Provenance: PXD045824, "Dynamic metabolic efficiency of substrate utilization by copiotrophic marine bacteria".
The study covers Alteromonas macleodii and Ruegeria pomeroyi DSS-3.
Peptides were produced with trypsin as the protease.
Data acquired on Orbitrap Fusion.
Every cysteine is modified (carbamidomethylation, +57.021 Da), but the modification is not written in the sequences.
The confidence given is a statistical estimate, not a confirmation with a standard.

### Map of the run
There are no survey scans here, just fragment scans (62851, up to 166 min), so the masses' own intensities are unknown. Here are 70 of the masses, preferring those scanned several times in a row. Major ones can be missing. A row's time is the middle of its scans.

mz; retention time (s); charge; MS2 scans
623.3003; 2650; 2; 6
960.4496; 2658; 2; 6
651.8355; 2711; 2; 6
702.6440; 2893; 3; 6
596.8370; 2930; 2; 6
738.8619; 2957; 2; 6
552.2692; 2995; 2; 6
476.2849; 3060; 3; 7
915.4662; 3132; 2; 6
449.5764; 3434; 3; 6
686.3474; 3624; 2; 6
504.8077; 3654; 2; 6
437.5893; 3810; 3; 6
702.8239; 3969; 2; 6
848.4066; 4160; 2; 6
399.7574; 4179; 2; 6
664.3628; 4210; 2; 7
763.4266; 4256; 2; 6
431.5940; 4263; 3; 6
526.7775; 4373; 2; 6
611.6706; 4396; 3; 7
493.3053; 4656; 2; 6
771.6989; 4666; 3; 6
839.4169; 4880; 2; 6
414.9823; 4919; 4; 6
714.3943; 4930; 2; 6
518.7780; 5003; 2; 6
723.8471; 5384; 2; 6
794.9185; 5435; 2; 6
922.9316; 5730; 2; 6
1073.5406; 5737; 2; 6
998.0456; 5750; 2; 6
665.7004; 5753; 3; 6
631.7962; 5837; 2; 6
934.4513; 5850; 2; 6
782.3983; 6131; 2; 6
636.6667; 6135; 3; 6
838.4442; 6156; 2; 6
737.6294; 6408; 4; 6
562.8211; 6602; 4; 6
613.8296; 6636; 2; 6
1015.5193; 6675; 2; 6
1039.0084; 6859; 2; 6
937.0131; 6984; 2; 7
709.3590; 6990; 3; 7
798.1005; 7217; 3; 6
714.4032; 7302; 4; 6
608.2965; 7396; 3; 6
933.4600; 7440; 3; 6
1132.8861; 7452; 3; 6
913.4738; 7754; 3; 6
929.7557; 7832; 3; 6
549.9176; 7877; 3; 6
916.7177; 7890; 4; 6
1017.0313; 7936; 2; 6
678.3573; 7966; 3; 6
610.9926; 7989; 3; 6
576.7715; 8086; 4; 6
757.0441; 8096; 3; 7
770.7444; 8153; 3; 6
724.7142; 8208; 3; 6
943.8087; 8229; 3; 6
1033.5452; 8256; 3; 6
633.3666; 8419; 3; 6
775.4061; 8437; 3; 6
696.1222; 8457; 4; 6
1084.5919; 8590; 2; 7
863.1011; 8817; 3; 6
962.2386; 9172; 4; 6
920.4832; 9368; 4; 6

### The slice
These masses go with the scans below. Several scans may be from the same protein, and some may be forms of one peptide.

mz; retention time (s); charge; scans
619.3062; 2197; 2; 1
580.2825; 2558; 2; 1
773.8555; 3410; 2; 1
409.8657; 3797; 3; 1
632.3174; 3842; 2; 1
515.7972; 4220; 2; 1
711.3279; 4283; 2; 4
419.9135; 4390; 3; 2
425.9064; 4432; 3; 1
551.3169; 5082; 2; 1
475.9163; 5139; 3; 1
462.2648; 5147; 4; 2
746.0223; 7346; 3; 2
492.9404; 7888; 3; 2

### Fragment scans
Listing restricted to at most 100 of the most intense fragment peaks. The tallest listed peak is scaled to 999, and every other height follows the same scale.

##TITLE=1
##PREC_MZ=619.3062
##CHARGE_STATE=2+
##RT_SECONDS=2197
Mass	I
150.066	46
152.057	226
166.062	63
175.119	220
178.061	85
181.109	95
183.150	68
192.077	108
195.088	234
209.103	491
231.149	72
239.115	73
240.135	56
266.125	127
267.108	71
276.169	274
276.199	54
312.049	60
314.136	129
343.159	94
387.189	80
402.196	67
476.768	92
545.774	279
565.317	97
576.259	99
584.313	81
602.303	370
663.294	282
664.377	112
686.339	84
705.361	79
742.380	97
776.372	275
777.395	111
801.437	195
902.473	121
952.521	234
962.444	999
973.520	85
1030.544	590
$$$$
Proposed peptide: FKGEISGNEEK (prob. 99%)
Source protein: Muticopper oxidase domain protein (SPO3671, Q5LM92)
Assigned peaks:
b2: 276.17
y3-H2O: 387.19
y10++: 545.77
y5: 576.26
y6: 663.29
y7: 776.37
b9: 962.44
Apparently also in the isolation window: AHGATHVINYR [z=2] - y1 175.12, b2 209.10, b3 266.13, y5 664.38, y6 801.44, y8 973.52, y9 1030.54

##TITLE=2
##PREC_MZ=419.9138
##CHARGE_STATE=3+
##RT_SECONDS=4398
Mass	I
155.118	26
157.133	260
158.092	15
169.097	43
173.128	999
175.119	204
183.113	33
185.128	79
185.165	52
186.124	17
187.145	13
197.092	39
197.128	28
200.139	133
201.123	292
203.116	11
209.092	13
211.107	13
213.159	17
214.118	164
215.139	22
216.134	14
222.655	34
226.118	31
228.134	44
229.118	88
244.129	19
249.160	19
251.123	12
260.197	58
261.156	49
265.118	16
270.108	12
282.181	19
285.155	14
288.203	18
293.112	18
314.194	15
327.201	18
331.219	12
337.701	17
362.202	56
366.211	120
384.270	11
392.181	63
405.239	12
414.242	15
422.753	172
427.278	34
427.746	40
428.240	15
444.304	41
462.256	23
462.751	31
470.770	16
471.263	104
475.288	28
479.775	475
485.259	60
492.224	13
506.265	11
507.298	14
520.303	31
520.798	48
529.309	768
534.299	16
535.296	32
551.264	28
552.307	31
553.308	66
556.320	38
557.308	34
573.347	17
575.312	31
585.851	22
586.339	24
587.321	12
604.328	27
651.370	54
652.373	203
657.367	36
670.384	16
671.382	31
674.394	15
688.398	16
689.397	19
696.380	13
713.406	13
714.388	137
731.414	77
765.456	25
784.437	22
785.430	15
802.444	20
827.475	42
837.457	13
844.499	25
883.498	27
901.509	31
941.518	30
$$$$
Proposed peptide: SLVNLGTEIRR (prob. 99%)
Source protein: Agmatinase (speB-2, Q5LQM4)
Assigned peaks:
y1-NH3: 158.09
a2: 173.13
y1: 175.12
b2-H2O: 183.11
int LV-CO: 185.17
int VN-CO: 186.12
int NL-CO: 200.14
b2: 201.12
int LV: 213.16
int VN: 214.12
y3++: 222.66
int NL: 228.13
b3-H2O: 282.18
int NLG: 285.16
y2-NH3: 314.19
int LVN: 327.20
y2: 331.22
y5++: 337.70
y6++: 366.21
y7++: 422.75
y3-NH3: 427.28
y3: 444.30
y8-H2O++: 470.77
y8-NH3++: 471.26
y8++: 479.78
y9-H2O++: 520.30
y9-NH3++: 520.80
y9++: 529.31
y4-NH3: 556.32
y4: 573.35
y10++: 585.85
y5-NH3: 657.37
y5: 674.39
y6-H2O: 713.41
y6-NH3: 714.39
y6: 731.41
y7-NH3: 827.48
y7: 844.50
y8-NH3: 941.52

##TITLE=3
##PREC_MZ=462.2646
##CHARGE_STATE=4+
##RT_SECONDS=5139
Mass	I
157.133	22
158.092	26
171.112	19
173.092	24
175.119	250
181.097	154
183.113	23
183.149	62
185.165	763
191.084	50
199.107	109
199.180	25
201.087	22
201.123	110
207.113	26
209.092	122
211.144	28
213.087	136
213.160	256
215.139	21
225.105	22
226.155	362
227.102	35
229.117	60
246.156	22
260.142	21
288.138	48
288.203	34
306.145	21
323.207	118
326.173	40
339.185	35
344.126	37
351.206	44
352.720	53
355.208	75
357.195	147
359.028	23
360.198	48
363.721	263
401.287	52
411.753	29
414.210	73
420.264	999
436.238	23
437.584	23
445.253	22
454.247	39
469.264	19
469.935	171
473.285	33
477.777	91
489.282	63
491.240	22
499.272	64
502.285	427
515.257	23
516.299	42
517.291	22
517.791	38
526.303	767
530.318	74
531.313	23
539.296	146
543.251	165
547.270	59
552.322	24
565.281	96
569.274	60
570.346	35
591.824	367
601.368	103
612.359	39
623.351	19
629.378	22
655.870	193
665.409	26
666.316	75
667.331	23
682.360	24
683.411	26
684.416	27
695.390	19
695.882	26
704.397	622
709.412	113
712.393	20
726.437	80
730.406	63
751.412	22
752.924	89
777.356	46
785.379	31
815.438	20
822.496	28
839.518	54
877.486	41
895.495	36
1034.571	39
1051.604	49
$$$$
Proposed peptide: LVEPPKMPDLPIANRR (prob. 99%)
Source protein: Muticopper oxidase domain protein (SPO3671, Q5LM92)
Assigned peaks:
y1-NH3: 158.09
y1: 175.12
int LP-CO: 183.15
a2: 185.17
int EP-CO: 199.11
int VE-CO: 201.12
int EP-H2O: 209.09
int LP: 211.14
int PD: 213.09
b2: 213.16
int PK: 226.16
int EP: 227.10
int VE: 229.12
int KM: 260.14
int PPK: 323.21
int VEP: 326.17
int MPD: 344.13
y9+++: 351.21
y6-NH3++: 355.21
int PKM: 357.20
y6++: 363.72
y7-NH3++: 411.75
y7++: 420.26
y11+++: 437.58
int PPKM: 454.25
y8-NH3++: 469.26
y12+++: 469.94
y8++: 477.78
y4-NH3: 499.27
y13+++: 502.29
y4: 516.30
y9-NH3++: 517.79
y9++: 526.30
int PIANR: 552.32
int PKMPD: 569.27
y10++: 591.82
y5-NH3: 612.36
y5: 629.38
y11++: 655.87
int PKMPDL: 682.36
y12-H2O++: 695.39
y12-NH3++: 695.88
y12++: 704.40
y6-NH3: 709.41
y6: 726.44
y13++: 752.92
y7-NH3: 822.50
y7: 839.52
y9-NH3: 1034.57
y9: 1051.60

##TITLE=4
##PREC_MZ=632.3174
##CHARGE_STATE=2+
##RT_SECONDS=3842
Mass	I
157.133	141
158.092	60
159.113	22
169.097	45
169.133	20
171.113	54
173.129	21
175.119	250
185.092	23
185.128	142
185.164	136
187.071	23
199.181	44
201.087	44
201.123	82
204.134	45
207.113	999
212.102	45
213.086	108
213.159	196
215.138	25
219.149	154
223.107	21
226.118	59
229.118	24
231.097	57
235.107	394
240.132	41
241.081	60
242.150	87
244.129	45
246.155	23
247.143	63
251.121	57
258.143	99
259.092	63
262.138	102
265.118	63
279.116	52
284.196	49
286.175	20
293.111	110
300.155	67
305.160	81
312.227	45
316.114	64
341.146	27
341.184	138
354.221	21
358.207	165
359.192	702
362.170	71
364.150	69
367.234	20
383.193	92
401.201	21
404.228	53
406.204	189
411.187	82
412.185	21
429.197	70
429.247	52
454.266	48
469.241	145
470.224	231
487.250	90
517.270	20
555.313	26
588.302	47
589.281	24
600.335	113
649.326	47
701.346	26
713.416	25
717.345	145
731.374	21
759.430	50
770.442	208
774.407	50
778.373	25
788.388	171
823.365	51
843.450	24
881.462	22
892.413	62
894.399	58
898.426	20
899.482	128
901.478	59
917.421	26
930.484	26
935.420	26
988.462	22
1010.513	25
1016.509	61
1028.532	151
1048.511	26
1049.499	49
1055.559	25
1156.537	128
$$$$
Proposed peptide: AYEEGLIQPDK selected as M+1 (prob. 99%)
Source protein: Agmatinase (speB-2, Q5LQM4)
Assigned peaks:
int GL: 171.11
int PD-CO: 185.09
int EG: 187.07
a2: 207.11
int PD: 213.09
int QP: 226.12
int EE-CO: 231.10
b2: 235.11
int EE-H2O: 241.08
int IQ: 242.15
y2-H2O: 244.13
int EE: 259.09
y2: 262.14
int YE-CO: 265.12
int GLI: 284.20
int YE: 293.11
int EGL: 300.16
int EEG: 316.11
int QPD: 341.15
y3-H2O: 341.18
y3: 359.19
b3: 364.15
int EEGL: 429.20
y4-H2O: 469.24
y4-NH3: 470.22
y4: 487.25
y5: 600.34
y6: 713.42
y7: 770.44
y8: 899.48
y9-H2O: 1010.51
y9: 1028.53

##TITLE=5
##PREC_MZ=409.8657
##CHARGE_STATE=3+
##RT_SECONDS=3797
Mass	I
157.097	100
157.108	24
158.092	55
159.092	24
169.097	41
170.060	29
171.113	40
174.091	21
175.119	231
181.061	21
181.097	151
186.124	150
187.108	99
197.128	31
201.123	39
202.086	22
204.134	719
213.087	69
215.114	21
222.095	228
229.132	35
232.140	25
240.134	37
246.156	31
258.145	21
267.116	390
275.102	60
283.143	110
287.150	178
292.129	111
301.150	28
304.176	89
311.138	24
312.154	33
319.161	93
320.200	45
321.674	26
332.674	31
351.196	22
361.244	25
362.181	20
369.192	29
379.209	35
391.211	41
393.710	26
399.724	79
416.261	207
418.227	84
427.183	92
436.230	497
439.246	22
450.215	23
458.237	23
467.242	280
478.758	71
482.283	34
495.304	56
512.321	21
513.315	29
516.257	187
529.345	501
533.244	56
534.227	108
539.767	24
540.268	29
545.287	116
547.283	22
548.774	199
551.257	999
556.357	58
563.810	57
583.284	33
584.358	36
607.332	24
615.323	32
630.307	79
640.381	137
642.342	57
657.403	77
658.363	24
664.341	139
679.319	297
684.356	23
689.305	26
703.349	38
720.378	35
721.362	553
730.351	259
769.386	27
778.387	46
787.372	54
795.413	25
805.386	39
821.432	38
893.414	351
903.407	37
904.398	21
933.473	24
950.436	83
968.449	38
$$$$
Proposed peptide: MYFRPDVDGK (prob. 99%)
Source protein: Muticopper oxidase domain protein (SPO3671, Q5LM92)
Assigned peaks:
y2-H2O: 186.12
y2-NH3: 187.11
y2: 204.13
a2: 267.12
y3-H2O: 301.15
int PDV: 312.15
y3: 319.16
y7++: 393.71
y4: 418.23
int PDVD: 427.18
y8-H2O++: 458.24
y8++: 467.24
int FRPD: 516.26
y9-H2O++: 539.77
y9-H2O++ M+1: 540.27
y9++: 548.77
y6: 630.31
y7-NH3: 769.39
y8: 933.47

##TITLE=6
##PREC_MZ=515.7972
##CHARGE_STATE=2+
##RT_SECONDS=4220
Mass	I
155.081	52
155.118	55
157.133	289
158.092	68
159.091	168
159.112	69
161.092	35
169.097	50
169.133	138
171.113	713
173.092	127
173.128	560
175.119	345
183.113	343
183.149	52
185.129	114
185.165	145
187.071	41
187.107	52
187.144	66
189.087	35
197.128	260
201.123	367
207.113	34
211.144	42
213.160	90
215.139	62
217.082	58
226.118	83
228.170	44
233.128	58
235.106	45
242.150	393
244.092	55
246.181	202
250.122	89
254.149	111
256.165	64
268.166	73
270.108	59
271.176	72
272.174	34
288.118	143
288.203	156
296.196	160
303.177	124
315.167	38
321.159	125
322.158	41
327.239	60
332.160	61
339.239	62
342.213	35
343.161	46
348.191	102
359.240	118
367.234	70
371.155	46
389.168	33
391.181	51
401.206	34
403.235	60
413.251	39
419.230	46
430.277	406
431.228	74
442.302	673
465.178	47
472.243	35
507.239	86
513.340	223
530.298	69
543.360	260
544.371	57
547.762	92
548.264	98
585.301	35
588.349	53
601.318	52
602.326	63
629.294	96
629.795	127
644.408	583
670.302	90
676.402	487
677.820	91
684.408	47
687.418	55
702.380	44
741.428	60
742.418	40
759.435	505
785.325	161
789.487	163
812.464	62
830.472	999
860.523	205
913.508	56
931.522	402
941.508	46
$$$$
Proposed peptide: VTADTIAALR (prob. 99%)
Source protein: Probable nicotinate-nucleotide adenylyltransferase (nadD, Q5LW93)
Assigned peaks:
y1-NH3: 158.09
a2: 173.13
y1: 175.12
b2-H2O: 183.11
b2: 201.12
b3-H2O: 254.15
int IAA: 256.17
int TAD-H2O: 270.11
y2-NH3: 271.18
int TAD: 288.12
y2: 288.20
y3-NH3: 342.21
y3: 359.24
int TADT: 389.17
int ADTI: 401.21
y4-NH3: 413.25
y4: 430.28
y5: 543.36
b6: 601.32
y6: 644.41
y7-H2O: 741.43
y7: 759.44
y8-H2O: 812.46
y8: 830.47
y9-H2O: 913.51
y9: 931.52
Apparently also in the isolation window: VAAIYAPVVK [z=2] - b2 171.11, b3 242.15, y2 246.18, y4 442.30, y5 513.34, y6 676.40, y7 789.49, y8 860.52

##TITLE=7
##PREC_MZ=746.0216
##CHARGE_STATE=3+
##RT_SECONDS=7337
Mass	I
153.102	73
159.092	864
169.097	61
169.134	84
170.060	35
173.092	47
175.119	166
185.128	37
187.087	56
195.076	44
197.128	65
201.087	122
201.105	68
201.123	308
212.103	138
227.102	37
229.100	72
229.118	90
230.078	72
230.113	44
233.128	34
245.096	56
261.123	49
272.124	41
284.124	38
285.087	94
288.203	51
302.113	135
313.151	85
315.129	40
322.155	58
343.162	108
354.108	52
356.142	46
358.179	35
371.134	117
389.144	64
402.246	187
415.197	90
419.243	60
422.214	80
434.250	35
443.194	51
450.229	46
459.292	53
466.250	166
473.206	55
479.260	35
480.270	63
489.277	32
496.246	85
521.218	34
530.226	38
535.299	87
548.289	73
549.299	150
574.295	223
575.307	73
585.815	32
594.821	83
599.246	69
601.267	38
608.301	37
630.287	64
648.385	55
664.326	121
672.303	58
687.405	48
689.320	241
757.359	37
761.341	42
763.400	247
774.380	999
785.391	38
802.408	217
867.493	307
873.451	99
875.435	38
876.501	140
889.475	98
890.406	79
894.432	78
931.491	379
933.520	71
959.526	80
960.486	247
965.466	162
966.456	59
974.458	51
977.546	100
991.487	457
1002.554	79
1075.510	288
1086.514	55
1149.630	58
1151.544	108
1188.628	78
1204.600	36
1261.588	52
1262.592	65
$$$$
Proposed peptide: AEAPAWCFVNVPMVDVSSTR (prob. 99%)
Source protein: Probable nicotinate-nucleotide adenylyltransferase (nadD, Q5LW93)
Assigned peaks:
imm W: 159.09
a2: 173.09
y1: 175.12
b2: 201.09
b3: 272.12
int PMVD: 443.19
y4: 450.23
y9++: 496.25
int CFVN: 521.22
y5: 549.30
y6: 664.33
int PAWCFV: 761.34
y7: 763.40
y15-NH3++: 890.41
y8: 894.43
y9-NH3: 974.46
y9: 991.49
y11: 1204.60
Apparently also in the isolation window: NGIHILDLTQTVPM(ox)LDQALK [z=3] - b4 422.21, y4 459.29, b5 535.30, b6 648.39, y6 687.41, y8 931.49, b9 977.55

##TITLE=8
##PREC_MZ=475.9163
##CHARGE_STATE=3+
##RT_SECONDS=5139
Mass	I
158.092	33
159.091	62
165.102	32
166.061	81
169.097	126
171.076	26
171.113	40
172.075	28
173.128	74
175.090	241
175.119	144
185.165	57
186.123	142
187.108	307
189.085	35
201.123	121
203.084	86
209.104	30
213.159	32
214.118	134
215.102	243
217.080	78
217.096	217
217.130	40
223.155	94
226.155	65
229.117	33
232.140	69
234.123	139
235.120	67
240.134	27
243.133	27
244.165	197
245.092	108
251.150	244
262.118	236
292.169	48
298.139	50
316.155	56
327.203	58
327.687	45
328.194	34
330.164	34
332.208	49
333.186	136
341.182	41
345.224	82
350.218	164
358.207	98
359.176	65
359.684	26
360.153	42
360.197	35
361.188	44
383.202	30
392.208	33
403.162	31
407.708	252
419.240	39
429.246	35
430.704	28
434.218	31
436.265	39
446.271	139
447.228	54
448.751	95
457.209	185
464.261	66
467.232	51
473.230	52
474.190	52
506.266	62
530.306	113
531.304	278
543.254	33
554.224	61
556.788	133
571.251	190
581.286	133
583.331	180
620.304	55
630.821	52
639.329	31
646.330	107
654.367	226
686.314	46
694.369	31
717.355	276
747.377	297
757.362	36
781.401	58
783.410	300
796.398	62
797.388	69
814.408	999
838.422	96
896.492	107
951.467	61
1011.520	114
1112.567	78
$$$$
Proposed peptide: VDVTDIEAHLGTR (prob. 99%)
Source protein: Probable nicotinate-nucleotide adenylyltransferase (nadD, Q5LW93)
Assigned peaks:
y1-NH3: 158.09
y1: 175.12
a2: 187.11
b2: 215.10
y5++: 292.17
y6++: 327.69
int TDI: 330.16
y3: 333.19
y7-H2O++: 383.20
y7++: 392.21
y4-NH3: 429.25
y4: 446.27
y8++: 448.75
y9++: 506.27
y10++: 556.79
y5: 583.33
y6: 654.37
y7: 783.41
y8: 896.49
y9: 1011.52
y10: 1112.57
Apparently also in the isolation window: FNVLHPPFDNPK [z=3] - y2 244.17, b2 262.12, y3 358.21, b3 361.19, y5 620.30, y6 717.36, y7 814.41, y8 951.47

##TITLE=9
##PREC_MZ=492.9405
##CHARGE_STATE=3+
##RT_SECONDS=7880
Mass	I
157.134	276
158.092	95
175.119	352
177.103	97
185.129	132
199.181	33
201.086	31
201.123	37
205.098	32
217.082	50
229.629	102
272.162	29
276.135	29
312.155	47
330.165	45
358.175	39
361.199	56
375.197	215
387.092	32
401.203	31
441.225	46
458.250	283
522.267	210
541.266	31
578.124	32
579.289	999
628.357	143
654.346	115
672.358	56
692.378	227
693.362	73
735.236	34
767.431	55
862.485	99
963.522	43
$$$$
Proposed peptide: ALTDLTGLLGFAER (prob. 99%)
Source protein: Ribosomal RNA small subunit methyltransferase G (rsmG, Q5LWF2)
Assigned peaks:
a2: 157.13
y1-NH3: 158.09
y1: 175.12
int GF-CO: 177.10
b2: 185.13
int AE: 201.09
int GF: 205.10
int TD: 217.08
int LTG: 272.16
int GFA: 276.14
int LTD-H2O: 312.16
int LTD: 330.17
y3-NH3: 358.18
y3: 375.20
b4: 401.20
y4: 522.27
y5: 579.29
b7-H2O: 654.35
b7: 672.36
y6: 692.38
b8-H2O: 767.43
y8: 862.49
y9: 963.52

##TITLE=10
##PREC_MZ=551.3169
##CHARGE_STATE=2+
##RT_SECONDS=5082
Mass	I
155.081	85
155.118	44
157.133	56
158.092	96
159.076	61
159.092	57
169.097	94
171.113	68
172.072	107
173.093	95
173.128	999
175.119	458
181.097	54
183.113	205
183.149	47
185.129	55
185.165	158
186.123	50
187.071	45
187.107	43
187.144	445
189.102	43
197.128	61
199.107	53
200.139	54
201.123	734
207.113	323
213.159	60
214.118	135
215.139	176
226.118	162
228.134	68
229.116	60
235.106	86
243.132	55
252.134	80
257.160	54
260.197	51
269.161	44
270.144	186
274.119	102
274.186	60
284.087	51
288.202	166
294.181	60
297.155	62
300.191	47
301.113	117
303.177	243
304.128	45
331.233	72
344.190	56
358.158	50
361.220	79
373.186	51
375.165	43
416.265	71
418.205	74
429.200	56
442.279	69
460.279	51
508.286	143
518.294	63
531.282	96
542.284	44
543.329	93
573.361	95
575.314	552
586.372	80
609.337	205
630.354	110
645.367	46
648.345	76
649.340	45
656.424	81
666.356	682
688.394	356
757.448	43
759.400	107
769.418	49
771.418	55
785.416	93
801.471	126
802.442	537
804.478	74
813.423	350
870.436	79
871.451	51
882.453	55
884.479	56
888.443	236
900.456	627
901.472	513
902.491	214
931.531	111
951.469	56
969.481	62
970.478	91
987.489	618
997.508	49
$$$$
Relative to scan 2, the neutral mass is about 156.10 Da lighter. The peaks in common include scan 2's b2 and y1. Moved by the same mass: scan 2's y3 to 288.20 (y2 here), y5 to 518.29 (y4 here), y6 to 575.31 (y5 here), y7 to 688.39 (y6 here).
Proposed peptide: SLVNLGTEIR (prob. 99%)
Source protein: Agmatinase (speB-2, Q5LQM4)
Assigned peaks:
y1-NH3: 158.09
a2: 173.13
y1: 175.12
b2-H2O: 183.11
b2: 201.12
y2: 288.20
b3: 300.19
y4: 518.29
y5: 575.31
y6: 688.39
y7-NH3: 785.42
y7: 802.44
y8-NH3: 884.48
Apparently also in the isolation window: ISSFGTFSVR [z=2] - y2 274.19, y3 361.22, y4 508.29, y5 609.34, y6 666.36, y7 813.42, y8 900.46, y9 987.49

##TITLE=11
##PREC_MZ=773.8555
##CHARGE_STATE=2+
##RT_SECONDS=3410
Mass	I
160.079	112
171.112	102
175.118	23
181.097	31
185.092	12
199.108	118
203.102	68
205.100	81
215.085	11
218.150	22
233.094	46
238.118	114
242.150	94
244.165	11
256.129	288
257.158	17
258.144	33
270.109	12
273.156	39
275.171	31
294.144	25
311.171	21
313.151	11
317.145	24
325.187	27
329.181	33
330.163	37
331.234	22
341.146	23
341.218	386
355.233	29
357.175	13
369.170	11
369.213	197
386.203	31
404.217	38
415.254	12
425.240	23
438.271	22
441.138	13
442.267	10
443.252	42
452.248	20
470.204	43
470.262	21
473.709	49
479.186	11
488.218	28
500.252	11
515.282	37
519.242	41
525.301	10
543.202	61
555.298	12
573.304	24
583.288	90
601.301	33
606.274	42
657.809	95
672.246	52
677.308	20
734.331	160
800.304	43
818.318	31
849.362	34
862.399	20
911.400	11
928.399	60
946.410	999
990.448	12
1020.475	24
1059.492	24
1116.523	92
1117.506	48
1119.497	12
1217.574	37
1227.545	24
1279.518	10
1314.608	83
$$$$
Proposed peptide: MTPTGIPDGASDEQK (prob. 99%)
Source protein: Muticopper oxidase domain protein (SPO3671, Q5LM92)
Assigned peaks:
int GI: 171.11
int TP-H2O: 181.10
int TP: 199.11
a2: 205.10
b2-H2O: 215.09
b2: 233.09
int PTG-H2O: 238.12
int PTG: 256.13
y2-H2O: 257.16
y2-NH3: 258.14
int PDG: 270.11
y2: 275.17
int PDGA: 341.15
int TPTG: 357.18
int PTGI: 369.21
y3-H2O: 386.20
y3: 404.22
b5-H2O: 470.20
y9++: 473.71
b5: 488.22
y4: 519.24
int PDGASD: 543.20
a6: 573.30
b6-H2O: 583.29
b6: 601.30
y5: 606.27
y13++: 657.81
y6: 677.31
y7: 734.33
y8: 849.36
y9-H2O: 928.40
y9: 946.41
y10: 1059.49
y11: 1116.52
y12: 1217.57
y13: 1314.61

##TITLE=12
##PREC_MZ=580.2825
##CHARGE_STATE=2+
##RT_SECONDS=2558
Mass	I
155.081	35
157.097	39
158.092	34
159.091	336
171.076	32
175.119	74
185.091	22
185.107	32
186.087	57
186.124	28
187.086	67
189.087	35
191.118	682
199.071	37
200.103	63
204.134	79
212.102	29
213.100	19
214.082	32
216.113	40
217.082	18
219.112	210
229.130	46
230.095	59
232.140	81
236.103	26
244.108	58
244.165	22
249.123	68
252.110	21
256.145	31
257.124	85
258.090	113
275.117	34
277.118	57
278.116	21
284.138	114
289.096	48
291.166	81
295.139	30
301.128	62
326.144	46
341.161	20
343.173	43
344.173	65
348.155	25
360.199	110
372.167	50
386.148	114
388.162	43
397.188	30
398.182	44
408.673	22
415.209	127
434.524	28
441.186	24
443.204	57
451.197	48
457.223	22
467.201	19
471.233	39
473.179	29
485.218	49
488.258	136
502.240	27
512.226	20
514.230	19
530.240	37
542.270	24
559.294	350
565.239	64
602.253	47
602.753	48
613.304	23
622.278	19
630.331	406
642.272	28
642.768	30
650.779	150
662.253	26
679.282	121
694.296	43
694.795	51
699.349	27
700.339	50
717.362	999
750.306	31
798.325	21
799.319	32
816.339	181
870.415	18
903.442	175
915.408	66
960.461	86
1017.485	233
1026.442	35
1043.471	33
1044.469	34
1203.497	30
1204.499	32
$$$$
Proposed peptide: AAGGWSAAQQGR (prob. 99%)
Source protein: Probable nicotinate-nucleotide adenylyltransferase (nadD, Q5LW93)
Assigned peaks:
y1-NH3: 158.09
imm W: 159.09
y1: 175.12
int QG: 186.09
b3: 200.10
int GW-CO: 216.11
a4: 229.13
y2: 232.14
int GW: 244.11
b4: 257.12
int GGW: 301.13
y3-NH3: 343.17
y3: 360.20
int AGGW: 372.17
int GGWS: 388.16
a5: 415.21
b5: 443.20
y4-NH3: 471.23
y4: 488.26
a6: 502.24
b6-H2O: 512.23
b6: 530.24
y5-NH3: 542.27
y5: 559.29
y6-NH3: 613.30
y6: 630.33
y7-H2O: 699.35
y7-NH3: 700.34
y7: 717.36
y8: 903.44
y9: 960.46
y10: 1017.49
Apparently also in the isolation window: AFESPCQVHNNCSGK [z=3] - y2 204.13, b2 219.11, y3 291.17, b3 348.16, y4 451.20, y5 565.24, y6 679.28, y7 816.34, y8 915.41, y9 1043.47, y10 1203.50

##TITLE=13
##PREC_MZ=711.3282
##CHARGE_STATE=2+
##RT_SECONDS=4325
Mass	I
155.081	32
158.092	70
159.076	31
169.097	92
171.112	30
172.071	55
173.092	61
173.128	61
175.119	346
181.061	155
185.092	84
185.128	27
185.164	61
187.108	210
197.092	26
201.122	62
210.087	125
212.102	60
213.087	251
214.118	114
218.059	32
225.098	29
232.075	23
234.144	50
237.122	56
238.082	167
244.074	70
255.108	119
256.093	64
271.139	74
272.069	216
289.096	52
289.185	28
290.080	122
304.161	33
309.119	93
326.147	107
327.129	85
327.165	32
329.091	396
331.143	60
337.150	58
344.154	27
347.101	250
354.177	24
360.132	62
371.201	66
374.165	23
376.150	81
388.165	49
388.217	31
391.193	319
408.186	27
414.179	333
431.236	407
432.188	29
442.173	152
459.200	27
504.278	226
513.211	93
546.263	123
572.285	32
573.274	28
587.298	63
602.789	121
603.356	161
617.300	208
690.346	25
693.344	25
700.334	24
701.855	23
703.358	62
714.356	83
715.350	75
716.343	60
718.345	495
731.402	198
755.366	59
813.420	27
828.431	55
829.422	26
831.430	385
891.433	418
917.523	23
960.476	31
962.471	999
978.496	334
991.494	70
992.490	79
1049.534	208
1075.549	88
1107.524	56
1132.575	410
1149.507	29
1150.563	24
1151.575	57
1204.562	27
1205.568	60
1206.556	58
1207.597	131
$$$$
Proposed peptide: ECGIACQVISER (prob. 99%)
Source protein: Ribosomal RNA small subunit methyltransferase G (rsmG, Q5LWF2)
Assigned peaks:
y1-NH3: 158.09
y1: 175.12
b2-H2O: 272.07
b2: 290.08
y2: 304.16
b3-H2O: 329.09
int CGI: 331.14
b3: 347.10
int ACQ: 360.13
y3-NH3: 374.17
int CQV: 388.17
y3: 391.19
b4-H2O: 442.17
int ACQV: 459.20
y4: 504.28
b5-H2O: 513.21
y6: 731.40
y7: 891.43
y8: 962.47
y9: 1075.55
y10: 1132.58
Apparently also in the isolation window: VNGTAFLTADGQAR [z=2] - b2 214.12, b3 271.14, y4 431.24, y5 546.26, y6 617.30, y7 718.35, y8 831.43, y9 978.50, y10 1049.53, y12 1207.60

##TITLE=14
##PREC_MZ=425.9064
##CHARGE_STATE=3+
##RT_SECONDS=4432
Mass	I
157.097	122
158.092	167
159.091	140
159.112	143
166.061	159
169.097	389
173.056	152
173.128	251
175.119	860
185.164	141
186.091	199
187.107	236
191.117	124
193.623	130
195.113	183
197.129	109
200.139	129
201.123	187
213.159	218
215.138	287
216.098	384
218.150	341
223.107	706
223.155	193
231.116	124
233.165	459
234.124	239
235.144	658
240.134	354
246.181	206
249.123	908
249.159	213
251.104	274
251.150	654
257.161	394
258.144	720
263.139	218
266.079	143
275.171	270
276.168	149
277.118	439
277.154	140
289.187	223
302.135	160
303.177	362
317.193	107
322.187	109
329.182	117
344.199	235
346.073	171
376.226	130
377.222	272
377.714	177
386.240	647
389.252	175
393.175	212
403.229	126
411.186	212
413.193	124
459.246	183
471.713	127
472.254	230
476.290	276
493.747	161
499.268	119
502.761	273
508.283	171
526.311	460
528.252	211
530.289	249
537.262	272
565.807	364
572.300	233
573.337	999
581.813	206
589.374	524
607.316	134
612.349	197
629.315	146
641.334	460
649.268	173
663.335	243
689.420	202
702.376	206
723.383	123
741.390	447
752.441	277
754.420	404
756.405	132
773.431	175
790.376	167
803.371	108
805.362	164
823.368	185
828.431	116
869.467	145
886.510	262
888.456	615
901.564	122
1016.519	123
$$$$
Proposed peptide: IFELNRIDQK (prob. 90%)
Source protein: Muticopper oxidase domain protein (SPO3671, Q5LM92)
Assigned peaks:
a2: 233.17
y2-H2O: 257.16
y2-NH3: 258.14
y2: 275.17
y8-H2O++: 499.27
y8++: 508.28
y9++: 581.81
b6-NH3: 756.41
b6: 773.43
y7-NH3: 869.47
b7: 886.51
Apparently also in the isolation window: VYIVMVK [z=2] - y2 246.18, b2 263.14, b3 376.23, y3 377.22, y4 476.29, y5 589.37, y6 752.44

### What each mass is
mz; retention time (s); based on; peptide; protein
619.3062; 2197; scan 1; FKGEISGNEEK; Muticopper oxidase domain protein (Q5LM92)
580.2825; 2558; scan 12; AAGGWSAAQQGR; nadD
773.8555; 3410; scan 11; MTPTGIPDGASDEQK; Muticopper oxidase domain protein (Q5LM92)
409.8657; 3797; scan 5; MYFRPDVDGK; Muticopper oxidase domain protein (Q5LM92)
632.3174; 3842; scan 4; AYEEGLIQPDK selected as M+1; speB-2
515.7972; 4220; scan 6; VTADTIAALR; nadD
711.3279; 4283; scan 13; ECGIACQVISER; rsmG
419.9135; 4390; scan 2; SLVNLGTEIRR; speB-2
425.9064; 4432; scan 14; IFELNRIDQK; Muticopper oxidase domain protein (Q5LM92)
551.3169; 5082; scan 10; SLVNLGTEIR; speB-2
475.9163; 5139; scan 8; VDVTDIEAHLGTR; nadD
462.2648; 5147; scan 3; LVEPPKMPDLPIANRR; Muticopper oxidase domain protein (Q5LM92)
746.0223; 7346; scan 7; AEAPAWCFVNVPMVDVSSTR; nadD
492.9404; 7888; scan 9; ALTDLTGLLGFAER; rsmG

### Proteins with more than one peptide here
- Scans 1, 3, 5, 11 and 14: 5 peptides of Muticopper oxidase domain protein (SPO3671, Q5LM92). These scans cover residues 103-117, 374-389, 393-403, 428-437 and 496-505 of its 553 residues.
- Scans 2, 4 and 10: 3 peptides of Agmatinase (speB-2, Q5LQM4). These scans cover residues 171-181 and 217-227 of its 315 residues.
- Scans 6, 7, 8 and 12: 4 peptides of Probable nicotinate-nucleotide adenylyltransferase (nadD, Q5LW93). These scans cover residues 78-100, 172-191 and 194-205 of its 213 residues.
- Scans 9 and 13: 2 peptides of Ribosomal RNA small subunit methyltransferase G (rsmG, Q5LWF2). These scans cover residues 111-122 and 138-151 of its 204 residues.